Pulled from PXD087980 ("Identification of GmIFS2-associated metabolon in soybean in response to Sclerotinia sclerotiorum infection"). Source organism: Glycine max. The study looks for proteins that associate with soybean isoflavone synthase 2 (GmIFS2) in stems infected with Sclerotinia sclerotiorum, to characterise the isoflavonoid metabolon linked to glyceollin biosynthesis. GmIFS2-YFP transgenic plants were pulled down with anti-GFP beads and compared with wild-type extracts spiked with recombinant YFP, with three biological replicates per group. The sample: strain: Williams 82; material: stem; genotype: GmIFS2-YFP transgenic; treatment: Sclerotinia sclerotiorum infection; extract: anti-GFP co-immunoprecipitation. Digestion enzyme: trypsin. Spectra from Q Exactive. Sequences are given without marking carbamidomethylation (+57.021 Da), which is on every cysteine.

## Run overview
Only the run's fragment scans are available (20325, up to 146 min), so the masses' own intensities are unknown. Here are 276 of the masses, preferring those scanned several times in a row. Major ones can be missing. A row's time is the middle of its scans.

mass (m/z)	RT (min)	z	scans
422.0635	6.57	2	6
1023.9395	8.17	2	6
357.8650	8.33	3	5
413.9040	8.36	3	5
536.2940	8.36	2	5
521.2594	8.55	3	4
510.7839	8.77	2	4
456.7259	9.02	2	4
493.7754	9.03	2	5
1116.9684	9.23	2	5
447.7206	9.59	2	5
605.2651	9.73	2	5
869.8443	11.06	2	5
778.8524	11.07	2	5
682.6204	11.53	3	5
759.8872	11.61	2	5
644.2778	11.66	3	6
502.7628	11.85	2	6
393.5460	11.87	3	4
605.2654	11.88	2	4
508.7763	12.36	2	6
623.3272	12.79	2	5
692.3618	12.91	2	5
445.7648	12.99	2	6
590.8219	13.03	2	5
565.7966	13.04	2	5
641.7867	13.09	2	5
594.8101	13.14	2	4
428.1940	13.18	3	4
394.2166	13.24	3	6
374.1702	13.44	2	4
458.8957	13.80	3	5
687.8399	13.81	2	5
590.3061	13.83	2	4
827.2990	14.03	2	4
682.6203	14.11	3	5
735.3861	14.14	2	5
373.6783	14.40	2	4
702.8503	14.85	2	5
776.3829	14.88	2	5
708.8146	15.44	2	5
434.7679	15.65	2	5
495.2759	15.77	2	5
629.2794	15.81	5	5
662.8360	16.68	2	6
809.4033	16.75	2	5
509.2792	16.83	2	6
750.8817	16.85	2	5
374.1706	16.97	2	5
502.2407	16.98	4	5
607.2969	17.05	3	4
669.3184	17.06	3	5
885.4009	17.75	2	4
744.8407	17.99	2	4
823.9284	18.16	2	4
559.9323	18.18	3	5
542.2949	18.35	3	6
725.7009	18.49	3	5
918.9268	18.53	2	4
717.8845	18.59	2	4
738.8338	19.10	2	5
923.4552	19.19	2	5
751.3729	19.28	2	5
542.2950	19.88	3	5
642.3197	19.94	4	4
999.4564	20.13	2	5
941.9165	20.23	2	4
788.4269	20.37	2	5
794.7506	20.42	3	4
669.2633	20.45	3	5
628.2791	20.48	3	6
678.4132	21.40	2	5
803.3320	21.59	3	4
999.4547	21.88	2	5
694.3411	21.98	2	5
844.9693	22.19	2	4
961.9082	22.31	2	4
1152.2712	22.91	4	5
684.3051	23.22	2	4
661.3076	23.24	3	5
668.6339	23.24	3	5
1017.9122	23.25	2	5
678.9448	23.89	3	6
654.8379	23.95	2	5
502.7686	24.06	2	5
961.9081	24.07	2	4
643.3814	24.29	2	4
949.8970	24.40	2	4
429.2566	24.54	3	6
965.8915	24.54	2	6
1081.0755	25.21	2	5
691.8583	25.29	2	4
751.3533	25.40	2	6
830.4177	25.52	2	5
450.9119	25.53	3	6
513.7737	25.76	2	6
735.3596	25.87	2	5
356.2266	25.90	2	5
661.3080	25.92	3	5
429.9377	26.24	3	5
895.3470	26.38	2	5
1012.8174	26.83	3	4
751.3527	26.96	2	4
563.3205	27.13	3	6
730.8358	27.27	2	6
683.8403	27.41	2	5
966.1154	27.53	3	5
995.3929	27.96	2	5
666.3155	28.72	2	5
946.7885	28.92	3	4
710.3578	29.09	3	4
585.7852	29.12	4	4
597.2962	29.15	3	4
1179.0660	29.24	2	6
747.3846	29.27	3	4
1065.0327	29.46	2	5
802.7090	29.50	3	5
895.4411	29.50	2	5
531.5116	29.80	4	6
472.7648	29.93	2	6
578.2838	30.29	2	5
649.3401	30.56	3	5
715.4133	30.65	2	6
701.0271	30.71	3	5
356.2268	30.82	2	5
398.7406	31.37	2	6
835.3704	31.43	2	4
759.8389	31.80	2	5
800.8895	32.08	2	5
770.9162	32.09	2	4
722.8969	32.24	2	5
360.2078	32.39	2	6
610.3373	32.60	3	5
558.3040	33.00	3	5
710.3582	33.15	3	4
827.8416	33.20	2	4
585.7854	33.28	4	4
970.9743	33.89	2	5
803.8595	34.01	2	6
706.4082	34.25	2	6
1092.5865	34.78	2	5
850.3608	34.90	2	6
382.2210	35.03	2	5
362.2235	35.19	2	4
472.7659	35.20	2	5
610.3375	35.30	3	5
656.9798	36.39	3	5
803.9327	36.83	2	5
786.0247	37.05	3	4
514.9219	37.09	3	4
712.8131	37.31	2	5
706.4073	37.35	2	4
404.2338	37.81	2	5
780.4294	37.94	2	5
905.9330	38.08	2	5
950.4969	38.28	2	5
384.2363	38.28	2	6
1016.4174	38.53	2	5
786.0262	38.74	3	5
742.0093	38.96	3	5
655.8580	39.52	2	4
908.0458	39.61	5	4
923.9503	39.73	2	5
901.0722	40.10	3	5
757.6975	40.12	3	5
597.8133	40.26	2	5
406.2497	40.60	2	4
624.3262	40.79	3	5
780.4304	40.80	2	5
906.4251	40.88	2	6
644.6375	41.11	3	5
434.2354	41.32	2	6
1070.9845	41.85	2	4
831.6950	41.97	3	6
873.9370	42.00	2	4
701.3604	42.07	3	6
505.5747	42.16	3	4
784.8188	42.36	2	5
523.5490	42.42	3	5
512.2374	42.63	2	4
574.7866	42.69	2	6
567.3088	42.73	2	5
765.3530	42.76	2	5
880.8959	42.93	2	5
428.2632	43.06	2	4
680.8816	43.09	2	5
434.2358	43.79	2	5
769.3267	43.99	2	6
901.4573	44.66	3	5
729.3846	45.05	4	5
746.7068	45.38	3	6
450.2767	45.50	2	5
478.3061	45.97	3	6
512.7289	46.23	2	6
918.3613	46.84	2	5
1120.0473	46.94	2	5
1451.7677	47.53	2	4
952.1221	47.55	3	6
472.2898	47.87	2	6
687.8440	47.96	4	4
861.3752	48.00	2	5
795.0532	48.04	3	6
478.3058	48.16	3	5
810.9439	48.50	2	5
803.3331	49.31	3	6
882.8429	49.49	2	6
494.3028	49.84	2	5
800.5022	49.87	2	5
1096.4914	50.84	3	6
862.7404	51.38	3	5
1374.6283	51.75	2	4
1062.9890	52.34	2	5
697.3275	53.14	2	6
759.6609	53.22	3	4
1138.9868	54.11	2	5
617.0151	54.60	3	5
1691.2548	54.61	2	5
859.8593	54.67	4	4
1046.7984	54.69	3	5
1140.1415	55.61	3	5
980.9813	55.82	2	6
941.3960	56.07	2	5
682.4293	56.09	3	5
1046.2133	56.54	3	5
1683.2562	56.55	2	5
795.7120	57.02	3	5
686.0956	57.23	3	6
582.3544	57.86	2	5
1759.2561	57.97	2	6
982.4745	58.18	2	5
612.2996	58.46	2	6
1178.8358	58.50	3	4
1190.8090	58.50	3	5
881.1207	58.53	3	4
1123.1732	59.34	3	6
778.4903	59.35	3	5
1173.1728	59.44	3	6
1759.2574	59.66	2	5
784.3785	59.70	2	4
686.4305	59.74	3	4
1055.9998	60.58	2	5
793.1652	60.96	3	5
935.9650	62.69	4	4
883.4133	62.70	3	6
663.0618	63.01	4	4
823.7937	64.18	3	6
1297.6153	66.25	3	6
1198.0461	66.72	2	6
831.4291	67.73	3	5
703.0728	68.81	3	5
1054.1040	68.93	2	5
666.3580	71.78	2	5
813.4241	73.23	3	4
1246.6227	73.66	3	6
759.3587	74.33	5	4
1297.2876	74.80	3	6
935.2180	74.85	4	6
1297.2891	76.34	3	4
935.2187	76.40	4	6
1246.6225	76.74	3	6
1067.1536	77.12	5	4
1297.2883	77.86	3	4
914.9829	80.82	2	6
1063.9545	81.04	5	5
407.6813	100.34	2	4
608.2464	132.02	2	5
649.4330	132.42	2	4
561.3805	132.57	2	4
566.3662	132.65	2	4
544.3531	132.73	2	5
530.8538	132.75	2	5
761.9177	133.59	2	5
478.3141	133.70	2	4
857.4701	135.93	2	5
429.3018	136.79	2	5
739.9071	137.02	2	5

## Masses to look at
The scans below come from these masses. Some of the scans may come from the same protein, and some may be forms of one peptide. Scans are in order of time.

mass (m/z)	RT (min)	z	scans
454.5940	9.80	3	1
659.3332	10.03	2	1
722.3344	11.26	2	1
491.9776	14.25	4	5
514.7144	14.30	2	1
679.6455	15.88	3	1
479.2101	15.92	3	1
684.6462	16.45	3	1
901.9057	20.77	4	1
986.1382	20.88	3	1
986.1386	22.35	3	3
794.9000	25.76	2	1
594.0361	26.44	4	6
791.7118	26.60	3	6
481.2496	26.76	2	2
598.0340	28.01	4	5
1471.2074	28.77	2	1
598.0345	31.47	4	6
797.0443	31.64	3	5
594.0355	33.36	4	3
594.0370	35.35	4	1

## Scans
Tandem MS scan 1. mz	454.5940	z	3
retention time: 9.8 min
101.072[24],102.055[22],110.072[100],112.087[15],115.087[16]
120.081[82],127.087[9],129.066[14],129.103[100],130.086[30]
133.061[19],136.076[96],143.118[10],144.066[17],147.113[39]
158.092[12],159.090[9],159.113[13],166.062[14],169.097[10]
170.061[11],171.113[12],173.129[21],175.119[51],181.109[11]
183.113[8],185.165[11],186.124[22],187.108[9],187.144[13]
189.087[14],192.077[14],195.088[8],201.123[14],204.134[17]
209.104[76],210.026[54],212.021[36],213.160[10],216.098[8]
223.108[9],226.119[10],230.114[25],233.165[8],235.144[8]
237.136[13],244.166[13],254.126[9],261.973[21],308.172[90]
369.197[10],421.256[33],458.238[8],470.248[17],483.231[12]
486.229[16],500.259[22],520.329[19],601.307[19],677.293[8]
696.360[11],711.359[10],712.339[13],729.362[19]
Candidate: AHVIVIGATNRPN 0.99
From: Cell division cycle protein 48 homolog (CDC48, P54774)
What each peak is: 133.061: y1; 230.114: y2; 500.259: y4; 601.307: y5; 729.362: y7; 209.104: b2; 308.172: b3; 421.256: b4; 520.329: b5; 483.231: y4-NH3; 711.359: y7-H2O; 712.339: y7-NH3; 181.109: a2; 110.072: imm H; 112.087: imm R-NH3

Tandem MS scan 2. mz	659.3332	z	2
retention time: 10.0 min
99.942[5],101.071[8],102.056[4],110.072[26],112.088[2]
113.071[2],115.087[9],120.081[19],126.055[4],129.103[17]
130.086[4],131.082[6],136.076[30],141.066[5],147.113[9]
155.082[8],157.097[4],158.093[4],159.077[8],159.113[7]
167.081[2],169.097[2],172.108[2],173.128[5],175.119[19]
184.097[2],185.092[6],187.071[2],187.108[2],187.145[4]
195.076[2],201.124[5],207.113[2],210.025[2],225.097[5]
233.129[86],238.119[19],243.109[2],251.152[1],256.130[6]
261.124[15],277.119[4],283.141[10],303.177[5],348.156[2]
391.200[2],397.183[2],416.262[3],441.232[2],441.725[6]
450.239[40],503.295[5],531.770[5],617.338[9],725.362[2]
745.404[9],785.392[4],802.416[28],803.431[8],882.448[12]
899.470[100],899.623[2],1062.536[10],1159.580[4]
Candidate: ASPYPGQNSLQR 0.99
From: Purple acid phosphatase (GLYMA_06G170300, I1KC33)
What each peak is: 175.119: y1; 303.177: y2; 416.262: y3; 503.295: y4; 617.338: y5; 802.416: y7; 899.470: y8; 450.239: y8^2; 1062.536: y9; 531.770: y9^2; 1159.580: y10; 159.077: b2; 256.130: b3; 158.093: y1-NH3; 785.392: y7-NH3; 882.448: y8-NH3; 441.232: y8-H2O^2; 441.725: y8-NH3^2; 141.066: b2-H2O; 238.119: b3-H2O; 131.082: a2; 155.082: int. PG; 157.097: int. SP-CO; 167.081: int. SP-H2O; 173.128: int. SL-CO; 185.092: int. SP; 201.124: int. SL; 233.129: int. PY-CO; 243.109: int. QN; 261.124: int. PY; 283.141: int. PGQ; 348.156: int. SPY; 397.183: int. PGQN; 101.071: imm Q; 112.088: imm R-NH3; 136.076: imm Y

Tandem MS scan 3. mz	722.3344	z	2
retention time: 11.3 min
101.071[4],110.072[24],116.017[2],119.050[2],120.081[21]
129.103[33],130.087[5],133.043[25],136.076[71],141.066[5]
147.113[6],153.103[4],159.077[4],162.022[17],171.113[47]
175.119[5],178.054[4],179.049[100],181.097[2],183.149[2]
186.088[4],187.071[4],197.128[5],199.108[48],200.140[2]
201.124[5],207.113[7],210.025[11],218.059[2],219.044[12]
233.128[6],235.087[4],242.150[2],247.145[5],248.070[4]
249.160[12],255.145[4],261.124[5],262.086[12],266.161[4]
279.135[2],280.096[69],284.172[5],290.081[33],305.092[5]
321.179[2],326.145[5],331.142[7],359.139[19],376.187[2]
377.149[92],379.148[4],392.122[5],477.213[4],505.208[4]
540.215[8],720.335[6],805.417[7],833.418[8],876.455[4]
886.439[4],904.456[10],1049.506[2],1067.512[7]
Candidate: KTVSSCGIAYPTC 0.99
From: Bifunctional inhibitor/plant lipid transfer protein/seed storage helical domain-containing protein (LOC100306479, A0A0R0FHG0)
What each peak is: 179.049: y1; 280.096: y2; 377.149: y3; 540.215: y4; 720.335: b7; 833.418: b8; 904.456: b9; 1067.512: b10; 262.086: y2-H2O; 359.139: y3-H2O; 886.439: b9-H2O; 1049.506: b10-H2O; 876.455: a9; 171.113: int. GI; 181.097: int. PT-H2O; 199.108: int. PT; 201.124: int. TV; 218.059: int. CG; 233.128: int. YP-CO; 242.150: int. GIA; 248.070: int. SC; 261.124: int. YP; 305.092: int. SCG; 331.142: int. CGI; 392.122: int. SSCG; 133.043: imm C(cam); 136.076: imm Y

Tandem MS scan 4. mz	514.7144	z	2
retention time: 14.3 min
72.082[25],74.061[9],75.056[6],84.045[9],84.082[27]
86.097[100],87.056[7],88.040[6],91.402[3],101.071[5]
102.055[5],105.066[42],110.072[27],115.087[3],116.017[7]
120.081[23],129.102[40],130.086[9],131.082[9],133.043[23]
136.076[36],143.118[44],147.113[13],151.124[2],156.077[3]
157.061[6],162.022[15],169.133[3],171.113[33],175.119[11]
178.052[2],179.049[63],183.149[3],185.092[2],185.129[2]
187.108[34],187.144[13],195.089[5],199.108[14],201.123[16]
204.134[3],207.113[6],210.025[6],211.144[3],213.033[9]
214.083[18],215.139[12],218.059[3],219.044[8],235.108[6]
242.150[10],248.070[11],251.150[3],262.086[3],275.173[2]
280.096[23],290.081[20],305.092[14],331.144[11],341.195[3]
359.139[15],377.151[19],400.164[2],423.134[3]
Relative to scan 3, the neutral mass is about 415.24 Da lighter. The peaks in common include that scan's y1, y2 and y3. Shifted by that mass: that scan's b7 to 305.092 (b3 here).
Candidate: SCGIAYPTC 0.98
From: Bifunctional inhibitor/plant lipid transfer protein/seed storage helical domain-containing protein (LOC100306479, A0A0R0FHG0)
What each peak is: 179.049: y1; 280.096: y2; 377.151: y3; 248.070: b2; 305.092: b3; 262.086: y2-H2O; 359.139: y3-H2O; 400.164: b4-H2O; 242.150: int. GIA; 331.144: int. CGI; 74.061: imm T; 86.097: imm L/I; 133.043: imm C(cam); 136.076: imm Y

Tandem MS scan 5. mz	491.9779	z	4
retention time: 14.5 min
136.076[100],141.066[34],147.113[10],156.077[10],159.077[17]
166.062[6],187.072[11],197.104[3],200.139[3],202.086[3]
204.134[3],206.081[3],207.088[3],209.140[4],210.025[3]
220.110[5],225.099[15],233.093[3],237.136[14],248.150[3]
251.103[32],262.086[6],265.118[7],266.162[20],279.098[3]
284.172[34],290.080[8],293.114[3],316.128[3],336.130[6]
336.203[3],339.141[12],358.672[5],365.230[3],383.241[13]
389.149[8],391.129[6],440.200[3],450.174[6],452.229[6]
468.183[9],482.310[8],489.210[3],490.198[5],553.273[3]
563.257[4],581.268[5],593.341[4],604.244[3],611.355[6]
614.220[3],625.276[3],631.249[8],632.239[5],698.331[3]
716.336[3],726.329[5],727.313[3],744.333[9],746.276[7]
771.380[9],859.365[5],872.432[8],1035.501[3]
Candidate: ADYESHNLYTCEVVHK 0.99
What each peak is: 147.113: y1; 284.172: y2; 383.241: y3; 482.310: y4; 611.355: y5; 771.380: y6; 872.432: y7; 1035.501: y8; 187.072: b2; 266.162: y2-H2O; 365.230: y3-H2O; 593.341: y5-H2O; 159.077: a2; 336.203: int. VVH; 339.141: int. SHN; 389.149: int. CEV; 391.129: int. TCE; 452.229: int. SHNL; 468.183: int. ESHN; 490.198: int. TCEV; 136.076: imm Y

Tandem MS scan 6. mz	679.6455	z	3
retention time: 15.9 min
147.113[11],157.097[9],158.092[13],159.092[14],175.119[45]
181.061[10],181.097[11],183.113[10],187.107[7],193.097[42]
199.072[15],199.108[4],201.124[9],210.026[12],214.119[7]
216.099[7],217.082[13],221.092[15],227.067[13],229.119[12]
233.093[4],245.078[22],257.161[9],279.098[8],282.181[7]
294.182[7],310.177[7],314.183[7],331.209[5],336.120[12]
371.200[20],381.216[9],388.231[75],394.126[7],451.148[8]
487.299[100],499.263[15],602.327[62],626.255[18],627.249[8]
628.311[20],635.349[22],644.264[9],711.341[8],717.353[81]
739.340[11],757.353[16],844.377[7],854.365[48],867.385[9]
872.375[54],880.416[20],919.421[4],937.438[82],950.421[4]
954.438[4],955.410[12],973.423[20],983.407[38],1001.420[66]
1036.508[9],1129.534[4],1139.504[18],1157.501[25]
Candidate: EDENRLDEVGYDDVGGVR 0.99
From: a variant or close relative of Cell division cycle protein 48 homolog (CDC48, P54774)
What each peak is: 175.119: y1; 331.209: y3; 388.231: y4; 487.299: y5; 602.327: y6; 717.353: y7; 880.416: y8; 937.438: y9; 1036.508: y10; 954.438: y17^2; 245.078: b2; 644.264: b5; 757.353: b6; 872.375: b7; 1001.420: b8; 1157.501: b10; 158.092: y1-NH3; 257.161: y2-NH3; 314.183: y3-NH3; 371.200: y4-NH3; 919.421: y9-H2O; 227.067: b2-H2O; 626.255: b5-H2O; 739.340: b6-H2O; 854.365: b7-H2O; 983.407: b8-H2O; 1139.504: b10-H2O; 217.082: a2; 844.377: a7; 973.423: a8; 157.097: int. VG; 193.097: int. GY-CO; 201.124: int. LD-CO; 214.119: int. VGG; 221.092: int. GY; 229.119: int. LD; 279.098: int. YD; 336.120: int. GYD; 394.126: int. YDD; 451.148: int. GYDD; 499.263: int. NRLD

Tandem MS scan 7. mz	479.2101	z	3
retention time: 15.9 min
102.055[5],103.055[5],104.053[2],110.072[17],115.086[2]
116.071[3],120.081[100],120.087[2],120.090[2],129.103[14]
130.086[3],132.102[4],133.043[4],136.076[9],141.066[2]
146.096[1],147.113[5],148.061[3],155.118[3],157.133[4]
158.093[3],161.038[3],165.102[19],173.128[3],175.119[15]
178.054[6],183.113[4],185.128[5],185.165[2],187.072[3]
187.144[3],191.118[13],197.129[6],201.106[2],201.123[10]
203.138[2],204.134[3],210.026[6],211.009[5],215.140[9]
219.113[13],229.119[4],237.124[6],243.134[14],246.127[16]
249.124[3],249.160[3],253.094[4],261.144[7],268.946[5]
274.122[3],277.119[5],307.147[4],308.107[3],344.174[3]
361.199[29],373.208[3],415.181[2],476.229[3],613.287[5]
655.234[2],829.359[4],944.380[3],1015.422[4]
Candidate: FCIADSEHDWR 0.99
From: Purple acid phosphatase (GLYMA_06G170300, I1KC33)
What each peak is: 175.119: y1; 361.199: y2; 476.229: y3; 613.287: y4; 307.147: y4^2; 829.359: y6; 415.181: y6^2; 944.380: y7; 1015.422: y8; 308.107: b2; 158.093: y1-NH3; 344.174: y2-NH3; 157.133: int. IA-CO; 185.128: int. IA; 187.072: int. AD; 246.127: int. CI-CO; 253.094: int. HD; 274.122: int. CI; 102.055: imm E; 110.072: imm H; 120.081: imm F; 133.043: imm C(cam)

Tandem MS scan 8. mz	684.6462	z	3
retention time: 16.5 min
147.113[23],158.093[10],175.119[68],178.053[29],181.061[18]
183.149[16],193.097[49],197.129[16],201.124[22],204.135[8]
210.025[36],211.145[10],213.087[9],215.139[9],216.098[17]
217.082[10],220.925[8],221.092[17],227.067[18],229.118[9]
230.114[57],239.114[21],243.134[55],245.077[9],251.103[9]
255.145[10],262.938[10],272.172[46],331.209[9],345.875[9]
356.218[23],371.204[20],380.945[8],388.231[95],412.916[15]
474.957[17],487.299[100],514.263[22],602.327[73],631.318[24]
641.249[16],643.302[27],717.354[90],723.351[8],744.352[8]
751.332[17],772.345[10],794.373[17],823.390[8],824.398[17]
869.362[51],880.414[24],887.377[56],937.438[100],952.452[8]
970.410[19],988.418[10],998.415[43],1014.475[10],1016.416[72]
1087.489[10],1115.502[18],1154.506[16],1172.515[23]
Candidate: EDEERLDEVGYDDVGGVR 0.99
From: Cell division cycle protein 48 homolog (CDC48, P54774)
What each peak is: 175.119: y1; 331.209: y3; 388.231: y4; 487.299: y5; 602.327: y6; 717.354: y7; 880.414: y8; 937.438: y9; 245.077: b2; 772.345: b6; 887.377: b7; 1016.416: b8; 1172.515: b10; 158.093: y1-NH3; 371.204: y4-NH3; 227.067: b2-H2O; 641.249: b5-H2O; 869.362: b7-H2O; 998.415: b8-H2O; 1154.506: b10-H2O; 217.082: a2; 744.352: a6; 988.418: a8; 193.097: int. GY-CO; 201.124: int. LD-CO; 221.092: int. GY; 229.118: int. LD; 514.263: int. ERLD

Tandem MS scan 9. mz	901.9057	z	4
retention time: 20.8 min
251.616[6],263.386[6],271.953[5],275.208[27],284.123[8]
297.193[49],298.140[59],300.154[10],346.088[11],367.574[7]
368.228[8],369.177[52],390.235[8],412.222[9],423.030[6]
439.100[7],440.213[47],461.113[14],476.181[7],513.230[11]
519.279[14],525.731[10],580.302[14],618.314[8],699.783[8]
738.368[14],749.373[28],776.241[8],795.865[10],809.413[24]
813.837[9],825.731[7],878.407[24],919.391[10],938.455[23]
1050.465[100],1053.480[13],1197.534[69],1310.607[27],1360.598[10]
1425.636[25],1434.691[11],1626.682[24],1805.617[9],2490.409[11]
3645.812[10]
Candidate: ASAPAEAAPAKPDASAAEDDDDLDLFGDETEEDKK 0.90
From: a variant or close relative of Translation elongation factor EF1B beta/delta subunit guanine nucleotide exchange domain-containing protein (ELF1B, C6T034)
What each peak is: 275.208: y2; 390.235: y3; 519.279: y4; 749.373: y6; 878.407: y7; 1050.465: y9; 525.731: y9^2; 1197.534: y10; 1310.607: y11; 1425.636: y12; 580.302: b13-H2O^2; 284.123: int. PDA; 297.193: int. PAK; 298.140: int. PAE; 346.088: int. DDD; 368.228: int. APAK; 369.177: int. APAE; 412.222: int. AKPD; 440.213: int. PAEAA; 461.113: int. DDDD; 513.230: int. PDASAA

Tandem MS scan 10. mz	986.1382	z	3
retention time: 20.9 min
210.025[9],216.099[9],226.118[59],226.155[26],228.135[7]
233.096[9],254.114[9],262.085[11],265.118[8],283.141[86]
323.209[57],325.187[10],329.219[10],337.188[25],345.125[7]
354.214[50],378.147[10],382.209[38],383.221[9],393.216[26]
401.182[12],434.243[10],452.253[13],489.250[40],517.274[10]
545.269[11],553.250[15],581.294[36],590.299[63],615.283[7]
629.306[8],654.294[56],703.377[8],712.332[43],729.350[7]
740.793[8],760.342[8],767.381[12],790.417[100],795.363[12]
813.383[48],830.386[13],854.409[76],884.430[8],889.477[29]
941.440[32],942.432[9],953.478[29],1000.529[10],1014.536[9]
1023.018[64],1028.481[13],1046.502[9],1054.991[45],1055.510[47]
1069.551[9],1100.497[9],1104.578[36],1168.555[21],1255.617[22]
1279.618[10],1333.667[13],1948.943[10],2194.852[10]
Candidate: GPQVYTMAPPKEEMTQSQVSITCM[+15.9949]VK 0.90
What each peak is: 393.216: y3; 553.250: y4; 654.294: y5; 767.381: y6; 854.409: y7; 953.478: y8; 1168.555: y10; 1054.991: y18^2; 283.141: b3; 382.209: b4; 545.269: b5; 329.219: y3-CH4SO; 489.250: y4-CH4SO; 590.299: y5-CH4SO; 703.377: y6-CH4SO; 790.417: y7-CH4SO; 889.477: y8-CH4SO; 1104.578: y10-CH4SO; 1279.618: y11-NH3; 1333.667: y12-CH4SO; 1046.502: y18-NH3^2; 760.342: b7-NH3; 830.386: b8-H2O; 354.214: a4; 517.274: a5; 323.209: int. PPK; 325.187: int. PQV; 401.182: int. TMAP; 452.253: int. PPKE; 581.294: int. PPKEE; 615.283: int. PKEEM; 712.332: int. PPKEEM

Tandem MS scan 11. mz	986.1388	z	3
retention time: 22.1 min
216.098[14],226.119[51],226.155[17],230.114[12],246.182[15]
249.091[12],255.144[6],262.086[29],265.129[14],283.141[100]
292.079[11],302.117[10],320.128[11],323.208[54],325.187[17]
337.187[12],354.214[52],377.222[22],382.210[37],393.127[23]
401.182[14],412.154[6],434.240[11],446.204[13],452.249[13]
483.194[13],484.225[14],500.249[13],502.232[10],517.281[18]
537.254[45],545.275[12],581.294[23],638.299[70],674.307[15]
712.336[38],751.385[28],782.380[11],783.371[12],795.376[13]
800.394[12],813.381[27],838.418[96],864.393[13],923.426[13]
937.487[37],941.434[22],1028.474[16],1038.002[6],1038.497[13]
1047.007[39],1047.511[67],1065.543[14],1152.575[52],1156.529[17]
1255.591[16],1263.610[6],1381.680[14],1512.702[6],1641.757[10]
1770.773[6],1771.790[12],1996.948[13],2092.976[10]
Same precursor as scan 10. A modification may sit on another residue here, which would move the fragments between the two sites. Recurring here: scan 10's b3, b4 and b5.
Candidate: GPQVYTM[+15.9949]APPKEEMTQSQVSITCMVK 0.99
What each peak is: 246.182: y2; 377.222: y3; 537.254: y4; 638.299: y5; 751.385: y6; 838.418: y7; 937.487: y8; 1065.543: y9; 1152.575: y10; 1381.680: y12; 1641.757: y14; 1047.007: y18^2; 283.141: b3; 382.210: b4; 545.275: b5; 864.393: b8; 1263.610: y11-NH3; 941.434: y16-NH3^2; 1038.002: y18-H2O^2; 1038.497: y18-NH3^2; 265.129: b3-H2O; 800.394: b8-CH4SO; 255.144: a3; 354.214: a4; 216.098: int. QS; 226.119: int. PQ; 226.155: int. PK; 230.114: int. TQ; 249.091: int. TM[+15.9949]; 262.086: int. TC; 292.079: int. CM; 302.117: int. TM[+15.9949]A-H2O; 320.128: int. TM[+15.9949]A; 323.208: int. PPK; 325.187: int. PQV; 393.127: int. TCM; 412.154: int. YTM[+15.9949]; 452.249: int. PPKE; 483.194: int. YTM[+15.9949]A; 581.294: int. PPKEE; 712.336: int. PPKEEM; 1047.511: y18^2 isotope

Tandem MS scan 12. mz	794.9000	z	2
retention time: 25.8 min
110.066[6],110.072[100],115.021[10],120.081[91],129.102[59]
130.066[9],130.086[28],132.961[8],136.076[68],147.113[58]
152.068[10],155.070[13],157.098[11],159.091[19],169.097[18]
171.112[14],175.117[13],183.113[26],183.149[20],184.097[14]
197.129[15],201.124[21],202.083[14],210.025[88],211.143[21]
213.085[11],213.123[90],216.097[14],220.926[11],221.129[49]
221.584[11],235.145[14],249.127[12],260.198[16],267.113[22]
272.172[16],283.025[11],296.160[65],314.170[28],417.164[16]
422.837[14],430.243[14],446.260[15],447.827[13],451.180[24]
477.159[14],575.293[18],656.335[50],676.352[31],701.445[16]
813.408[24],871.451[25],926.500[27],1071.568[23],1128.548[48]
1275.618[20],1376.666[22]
Candidate: [+42.0106]-AVTFSDLHTEEGIK 0.99
From: Translation elongation factor EF1B beta/delta subunit guanine nucleotide exchange domain-containing protein (ELF1B, C6T034)
What each peak is: 147.113: y1; 260.198: y2; 446.260: y4; 676.352: y6; 813.408: y7; 926.500: y8; 1128.548: y10; 1275.618: y11; 1376.666: y12; 213.123: b2; 314.170: b3; 129.102: y1-H2O; 130.086: y1-NH3; 296.160: b3-H2O; 171.112: int. GI; 183.113: int. VT-H2O; 201.124: int. VT; 417.164: int. TEEG; 451.180: int. TFSD; 110.072: imm H; 120.081: imm F

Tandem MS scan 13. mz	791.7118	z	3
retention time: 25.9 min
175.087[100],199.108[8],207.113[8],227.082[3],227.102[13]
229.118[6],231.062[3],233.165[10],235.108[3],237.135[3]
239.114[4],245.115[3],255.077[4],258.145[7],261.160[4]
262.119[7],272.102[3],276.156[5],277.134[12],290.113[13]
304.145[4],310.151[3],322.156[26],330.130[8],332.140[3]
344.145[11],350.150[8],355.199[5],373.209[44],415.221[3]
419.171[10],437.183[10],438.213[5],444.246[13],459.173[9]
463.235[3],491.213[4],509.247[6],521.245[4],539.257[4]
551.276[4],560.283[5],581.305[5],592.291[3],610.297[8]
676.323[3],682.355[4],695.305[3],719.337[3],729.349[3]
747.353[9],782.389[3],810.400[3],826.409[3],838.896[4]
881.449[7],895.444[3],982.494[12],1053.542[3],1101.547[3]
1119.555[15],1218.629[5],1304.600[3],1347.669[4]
Candidate: FLFMANGIM[+15.9949]RNSELSSDAPEK 0.60; or FLFM[+15.9949]ANGIMRNSELSSDAPEK 0.30
From: WRKY domain-containing protein (LOC100796545, K7KJI0)
What each peak is under the best match: 276.156: y2; 373.209: y3; 444.246: y4; 261.160: b2; 258.145: y2-H2O; 355.199: y3-H2O; 592.291: b5-H2O; 233.165: a2

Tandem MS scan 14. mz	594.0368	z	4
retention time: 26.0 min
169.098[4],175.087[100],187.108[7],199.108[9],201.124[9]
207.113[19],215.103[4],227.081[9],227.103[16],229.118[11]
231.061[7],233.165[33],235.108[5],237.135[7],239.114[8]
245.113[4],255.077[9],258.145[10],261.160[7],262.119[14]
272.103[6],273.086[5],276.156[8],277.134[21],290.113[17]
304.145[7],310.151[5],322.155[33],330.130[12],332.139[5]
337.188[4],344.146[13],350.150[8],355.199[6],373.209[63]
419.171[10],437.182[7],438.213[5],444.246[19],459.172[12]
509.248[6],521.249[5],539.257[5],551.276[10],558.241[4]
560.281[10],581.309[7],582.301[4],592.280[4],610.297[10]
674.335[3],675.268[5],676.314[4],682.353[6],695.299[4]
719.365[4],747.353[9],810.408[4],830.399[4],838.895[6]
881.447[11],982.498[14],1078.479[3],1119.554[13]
Candidate: FLFMANGIM[+15.9949]RNSELSSDAPEK 0.70; or FLFM[+15.9949]ANGIMRNSELSSDAPEK 0.20
From: WRKY domain-containing protein (LOC100796545, K7KJI0)
What each peak is under the best match: 276.156: y2; 373.209: y3; 187.108: y3^2; 444.246: y4; 261.160: b2; 258.145: y2-H2O; 355.199: y3-H2O; 233.165: a2

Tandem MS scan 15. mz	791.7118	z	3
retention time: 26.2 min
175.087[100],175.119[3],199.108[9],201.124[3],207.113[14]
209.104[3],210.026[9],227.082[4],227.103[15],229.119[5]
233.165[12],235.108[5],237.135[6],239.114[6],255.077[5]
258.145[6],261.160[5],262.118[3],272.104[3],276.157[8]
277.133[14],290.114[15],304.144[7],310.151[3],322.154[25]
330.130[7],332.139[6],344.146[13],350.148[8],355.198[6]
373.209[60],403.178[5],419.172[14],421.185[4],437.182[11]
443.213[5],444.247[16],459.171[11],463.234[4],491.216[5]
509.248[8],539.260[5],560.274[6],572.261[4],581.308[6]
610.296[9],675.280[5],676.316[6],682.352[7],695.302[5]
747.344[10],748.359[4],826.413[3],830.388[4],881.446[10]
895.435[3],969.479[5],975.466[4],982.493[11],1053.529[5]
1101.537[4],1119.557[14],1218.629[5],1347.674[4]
Candidate: FLFMANGIM[+15.9949]RNSELSSDAPEK 0.65; or FLFM[+15.9949]ANGIMRNSELSSDAPEK 0.25
From: WRKY domain-containing protein (LOC100796545, K7KJI0)
What each peak is under the best match: 276.157: y2; 373.209: y3; 444.247: y4; 975.466: y9; 261.160: b2; 258.145: y2-H2O; 355.198: y3-H2O; 233.165: a2

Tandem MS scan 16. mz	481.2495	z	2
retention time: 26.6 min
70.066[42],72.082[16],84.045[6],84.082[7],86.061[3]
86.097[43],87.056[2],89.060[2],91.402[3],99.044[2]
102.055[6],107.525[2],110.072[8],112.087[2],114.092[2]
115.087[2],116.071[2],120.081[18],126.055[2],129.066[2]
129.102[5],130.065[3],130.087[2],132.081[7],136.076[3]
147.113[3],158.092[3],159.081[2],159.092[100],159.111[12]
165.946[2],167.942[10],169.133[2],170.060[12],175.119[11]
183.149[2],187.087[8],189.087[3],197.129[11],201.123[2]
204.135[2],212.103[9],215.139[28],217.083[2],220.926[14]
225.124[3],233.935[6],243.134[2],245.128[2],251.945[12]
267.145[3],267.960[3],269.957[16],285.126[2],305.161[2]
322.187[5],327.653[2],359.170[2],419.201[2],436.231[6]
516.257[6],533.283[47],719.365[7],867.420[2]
Candidate: ELWPNFR 0.95
From: Purple acid phosphatase (GLYMA_06G170300, I1KC33)
What each peak is: 175.119: y1; 322.187: y2; 436.231: y3; 533.283: y4; 267.145: y4^2; 719.365: y5; 243.134: b2; 158.092: y1-NH3; 305.161: y2-NH3; 419.201: y3-NH3; 516.257: y4-NH3; 225.124: b2-H2O; 102.055: a1; 215.139: a2; 212.103: int. PN; 359.170: int. PNF; 70.066: imm P; 84.045: imm E-H2O; 86.097: imm L/I; 87.056: imm N; 112.087: imm R-NH3; 120.081: imm F; 159.092: imm W

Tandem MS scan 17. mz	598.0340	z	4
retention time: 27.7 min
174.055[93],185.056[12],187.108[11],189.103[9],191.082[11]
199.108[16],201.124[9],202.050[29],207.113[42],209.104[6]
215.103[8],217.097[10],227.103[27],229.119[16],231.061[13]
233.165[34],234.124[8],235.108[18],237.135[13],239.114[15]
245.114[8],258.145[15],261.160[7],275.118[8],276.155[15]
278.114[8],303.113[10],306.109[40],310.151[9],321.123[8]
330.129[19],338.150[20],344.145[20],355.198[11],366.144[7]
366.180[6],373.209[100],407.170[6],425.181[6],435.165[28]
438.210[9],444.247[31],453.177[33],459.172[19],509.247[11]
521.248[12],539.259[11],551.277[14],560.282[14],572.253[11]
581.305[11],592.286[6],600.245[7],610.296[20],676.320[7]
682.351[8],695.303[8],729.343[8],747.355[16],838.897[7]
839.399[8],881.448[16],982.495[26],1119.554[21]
Candidate: FLFM[+15.9949]ANGIM[+15.9949]RNSELSSDAPEK 0.60; or none of these 0.40
From: WRKY domain-containing protein (LOC100796545, K7KJI0), if the peptide is right
What each peak is: 276.155: y2; 373.209: y3; 187.108: y3^2; 444.247: y4; 261.160: b2; 258.145: y2-H2O; 355.198: y3-H2O; 233.165: a2

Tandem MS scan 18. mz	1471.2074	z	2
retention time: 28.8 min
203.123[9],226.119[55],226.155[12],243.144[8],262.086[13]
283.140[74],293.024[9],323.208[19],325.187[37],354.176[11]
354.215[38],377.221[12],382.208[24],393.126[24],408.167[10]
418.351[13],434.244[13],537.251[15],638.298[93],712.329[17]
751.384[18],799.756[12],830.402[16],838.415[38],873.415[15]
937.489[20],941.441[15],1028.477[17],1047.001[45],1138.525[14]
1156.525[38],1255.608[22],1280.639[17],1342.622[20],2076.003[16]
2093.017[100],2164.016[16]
Candidate: GPQVYTMAPPKEEMTQSQVSITCMVK selected as M+1 0.90
What each peak is: 377.221: y3; 537.251: y4; 638.298: y5; 751.384: y6; 838.415: y7; 937.489: y8; 1280.639: y11; 2093.017: y18; 1047.001: y18^2; 283.140: b3; 382.208: b4; 941.441: y16-NH3^2; 354.215: a4; 226.119: int. PQ; 226.155: int. PK; 262.086: int. TC; 323.208: int. PPK; 325.187: int. PQV; 393.126: int. TCM; 712.329: int. PPKEEM

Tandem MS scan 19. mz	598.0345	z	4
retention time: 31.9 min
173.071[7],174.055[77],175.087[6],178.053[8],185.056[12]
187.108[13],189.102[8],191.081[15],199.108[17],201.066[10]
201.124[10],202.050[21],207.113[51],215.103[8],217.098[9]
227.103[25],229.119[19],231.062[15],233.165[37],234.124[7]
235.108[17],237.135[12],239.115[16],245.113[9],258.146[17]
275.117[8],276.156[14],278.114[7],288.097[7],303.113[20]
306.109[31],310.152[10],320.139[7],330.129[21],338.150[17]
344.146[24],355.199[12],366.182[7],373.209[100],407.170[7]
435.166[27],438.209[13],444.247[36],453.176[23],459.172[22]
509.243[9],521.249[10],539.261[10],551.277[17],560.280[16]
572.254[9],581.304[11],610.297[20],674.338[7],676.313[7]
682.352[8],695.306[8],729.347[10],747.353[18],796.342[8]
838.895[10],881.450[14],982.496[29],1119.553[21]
Candidate: FLFM[+15.9949]ANGIM[+15.9949]RNSELSSDAPEK 0.60; or none of these 0.40
From: WRKY domain-containing protein (LOC100796545, K7KJI0), if the peptide is right
What each peak is: 276.156: y2; 373.209: y3; 187.108: y3^2; 444.247: y4; 258.146: y2-H2O; 355.199: y3-H2O; 233.165: a2

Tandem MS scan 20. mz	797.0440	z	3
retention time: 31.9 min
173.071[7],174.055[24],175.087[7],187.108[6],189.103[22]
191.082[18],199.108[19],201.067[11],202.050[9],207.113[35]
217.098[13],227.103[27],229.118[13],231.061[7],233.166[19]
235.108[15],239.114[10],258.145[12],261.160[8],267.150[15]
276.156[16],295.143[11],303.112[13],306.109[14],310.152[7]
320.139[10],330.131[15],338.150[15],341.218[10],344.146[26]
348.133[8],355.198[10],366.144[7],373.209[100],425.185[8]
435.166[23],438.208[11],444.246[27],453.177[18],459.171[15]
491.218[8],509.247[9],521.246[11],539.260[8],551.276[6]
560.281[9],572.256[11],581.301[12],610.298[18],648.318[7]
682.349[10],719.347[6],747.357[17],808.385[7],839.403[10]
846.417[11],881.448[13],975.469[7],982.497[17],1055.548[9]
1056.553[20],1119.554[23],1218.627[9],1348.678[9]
Candidate: FLFM[+15.9949]ANGIM[+15.9949]RNSELSSDAPEK 0.90
From: WRKY domain-containing protein (LOC100796545, K7KJI0)
What each peak is: 276.156: y2; 373.209: y3; 187.108: y3^2; 444.246: y4; 846.417: y8; 975.469: y9; 261.160: b2; 258.145: y2-H2O; 355.198: y3-H2O; 233.166: a2

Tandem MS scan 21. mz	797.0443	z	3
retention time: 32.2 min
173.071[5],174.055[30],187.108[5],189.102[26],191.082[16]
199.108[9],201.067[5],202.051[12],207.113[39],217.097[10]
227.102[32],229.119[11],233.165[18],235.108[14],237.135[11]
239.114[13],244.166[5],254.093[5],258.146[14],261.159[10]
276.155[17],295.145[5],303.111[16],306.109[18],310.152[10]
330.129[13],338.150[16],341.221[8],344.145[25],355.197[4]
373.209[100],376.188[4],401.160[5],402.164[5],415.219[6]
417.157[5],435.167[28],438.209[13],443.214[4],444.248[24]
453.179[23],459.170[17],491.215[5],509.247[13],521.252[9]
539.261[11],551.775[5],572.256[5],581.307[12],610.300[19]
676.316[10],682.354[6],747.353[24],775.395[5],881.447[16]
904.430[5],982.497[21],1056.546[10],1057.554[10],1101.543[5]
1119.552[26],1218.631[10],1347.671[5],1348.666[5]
The same precursor as scan 20 and at about the same time. Shared peaks include that scan's b2, y2, y3, y3^2 and y4.
Candidate: FLFM[+15.9949]ANGIM[+15.9949]RNSELSSDAPEK 0.60; or none of these 0.40
From: WRKY domain-containing protein (LOC100796545, K7KJI0), if the peptide is right
What each peak is: 276.155: y2; 373.209: y3; 187.108: y3^2; 444.248: y4; 261.159: b2; 258.146: y2-H2O; 355.197: y3-H2O; 233.165: a2

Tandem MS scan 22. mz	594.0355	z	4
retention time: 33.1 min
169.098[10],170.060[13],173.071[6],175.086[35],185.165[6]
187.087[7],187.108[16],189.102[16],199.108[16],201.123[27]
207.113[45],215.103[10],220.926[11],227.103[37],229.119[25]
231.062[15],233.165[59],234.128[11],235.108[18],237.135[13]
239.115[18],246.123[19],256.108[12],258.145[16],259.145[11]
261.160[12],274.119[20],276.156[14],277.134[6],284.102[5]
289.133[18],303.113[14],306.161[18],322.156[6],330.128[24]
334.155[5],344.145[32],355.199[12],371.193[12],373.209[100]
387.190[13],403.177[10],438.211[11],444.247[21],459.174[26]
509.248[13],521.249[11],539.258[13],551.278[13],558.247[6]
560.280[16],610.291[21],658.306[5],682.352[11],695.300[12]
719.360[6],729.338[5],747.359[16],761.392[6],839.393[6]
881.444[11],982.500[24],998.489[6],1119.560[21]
Against scan 20, this peptide measures about 16.00 Da lighter. Recurring here: scan 20's b2, y2, y3, y3^2 and y4.
Candidate: FLFMANGIM[+15.9949]RNSELSSDAPEK 0.55; or FLFM[+15.9949]ANGIMRNSELSSDAPEK 0.35
From: WRKY domain-containing protein (LOC100796545, K7KJI0)
What each peak is under the best match: 276.156: y2; 373.209: y3; 187.108: y3^2; 444.247: y4; 261.160: b2; 258.145: y2-H2O; 355.199: y3-H2O; 658.306: y12-NH3^2; 233.165: a2

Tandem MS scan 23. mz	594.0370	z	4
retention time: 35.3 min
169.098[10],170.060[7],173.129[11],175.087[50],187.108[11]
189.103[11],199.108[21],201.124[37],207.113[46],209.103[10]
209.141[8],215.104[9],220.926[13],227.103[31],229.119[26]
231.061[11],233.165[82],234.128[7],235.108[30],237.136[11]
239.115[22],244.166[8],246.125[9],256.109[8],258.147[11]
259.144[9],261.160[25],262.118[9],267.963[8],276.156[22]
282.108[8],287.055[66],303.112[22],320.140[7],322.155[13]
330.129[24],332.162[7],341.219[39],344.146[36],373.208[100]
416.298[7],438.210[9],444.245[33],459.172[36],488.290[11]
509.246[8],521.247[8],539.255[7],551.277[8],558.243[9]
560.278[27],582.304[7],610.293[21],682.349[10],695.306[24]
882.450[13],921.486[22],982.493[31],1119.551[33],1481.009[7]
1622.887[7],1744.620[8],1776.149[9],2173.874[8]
Candidate: FLFMANGIM[+15.9949]RNSELSSDAPEK 0.35; or FLFM[+15.9949]ANGIMRNSELSSDAPEK 0.20; or none of these 0.45
From: WRKY domain-containing protein (LOC100796545, K7KJI0), if the peptide is right
What each peak is under the best match: 276.156: y2; 373.208: y3; 187.108: y3^2; 444.245: y4; 261.160: b2; 258.147: y2-H2O; 233.165: a2

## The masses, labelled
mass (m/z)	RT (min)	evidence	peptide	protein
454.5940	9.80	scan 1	AHVIVIGATNRPN	CDC48
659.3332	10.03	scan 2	ASPYPGQNSLQR	Purple acid phosphatase (I1KC33)
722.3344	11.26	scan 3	KTVSSCGIAYPTC	Bifunctional inhibitor/plant lipid transfer protein/seed storage helical domain-containing protein (A0A0R0FHG0)
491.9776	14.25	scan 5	ADYESHNLYTCEVVHK	-
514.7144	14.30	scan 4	SCGIAYPTC	Bifunctional inhibitor/plant lipid transfer protein/seed storage helical domain-containing protein (A0A0R0FHG0)
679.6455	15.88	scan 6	EDENRLDEVGYDDVGGVR	a variant or close relative of CDC48
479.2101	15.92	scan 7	FCIADSEHDWR	Purple acid phosphatase (I1KC33)
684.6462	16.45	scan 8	EDEERLDEVGYDDVGGVR	CDC48
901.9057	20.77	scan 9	ASAPAEAAPAKPDASAAEDDDDLDLFGDETEEDKK	a variant or close relative of ELF1B
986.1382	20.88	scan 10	GPQVYTMAPPKEEMTQSQVSITCM[+15.9949]VK	-
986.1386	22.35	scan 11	GPQVYTM[+15.9949]APPKEEMTQSQVSITCMVK	-
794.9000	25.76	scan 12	[+42.0106]-AVTFSDLHTEEGIK	ELF1B
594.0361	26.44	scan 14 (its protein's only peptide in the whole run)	FLFMANGIM[+15.9949]RNSELSSDAPEK (site uncertain)	WRKY domain-containing protein (K7KJI0) (rests on one peptide)
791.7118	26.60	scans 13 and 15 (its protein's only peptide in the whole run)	FLFMANGIM[+15.9949]RNSELSSDAPEK (site uncertain)	WRKY domain-containing protein (K7KJI0) (rests on one peptide)
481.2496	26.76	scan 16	ELWPNFR	Purple acid phosphatase (I1KC33)
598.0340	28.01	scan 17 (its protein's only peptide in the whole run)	FLFM[+15.9949]ANGIM[+15.9949]RNSELSSDAPEK (uncertain)	WRKY domain-containing protein (K7KJI0), if the peptide is right (rests on one peptide)
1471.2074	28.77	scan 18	GPQVYTMAPPKEEMTQSQVSITCMVK selected as M+1	-
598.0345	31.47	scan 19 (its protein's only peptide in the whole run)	FLFM[+15.9949]ANGIM[+15.9949]RNSELSSDAPEK (uncertain)	WRKY domain-containing protein (K7KJI0), if the peptide is right (rests on one peptide)
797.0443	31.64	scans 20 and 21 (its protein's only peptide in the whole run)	FLFM[+15.9949]ANGIM[+15.9949]RNSELSSDAPEK	WRKY domain-containing protein (K7KJI0) (rests on one peptide)
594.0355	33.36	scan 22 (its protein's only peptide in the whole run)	FLFMANGIM[+15.9949]RNSELSSDAPEK (site uncertain)	WRKY domain-containing protein (K7KJI0) (rests on one peptide)
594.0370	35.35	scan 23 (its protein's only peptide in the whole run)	FLFMANGIM[+15.9949]RNSELSSDAPEK (only a guess)	WRKY domain-containing protein (K7KJI0), if the peptide is right (rests on one peptide)

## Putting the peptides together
- Scans 1, 6 and 8: 3 peptides of Cell division cycle protein 48 homolog (CDC48, P54774) or of its close relatives.
- Scans 2, 7 and 16: 3 peptides of Purple acid phosphatase (GLYMA_06G170300, I1KC33). These scans cover residues 258-264, 288-299 and 429-439 of its 623 residues.
- Scans 3 and 4: 2 peptides of Bifunctional inhibitor/plant lipid transfer protein/seed storage helical domain-containing protein (LOC100306479, A0A0R0FHG0). These scans cover residues 83-95 of its 95 residues.
- Scans 9 and 12: 2 peptides of Translation elongation factor EF1B beta/delta subunit guanine nucleotide exchange domain-containing protein (ELF1B, C6T034) or of its close relatives.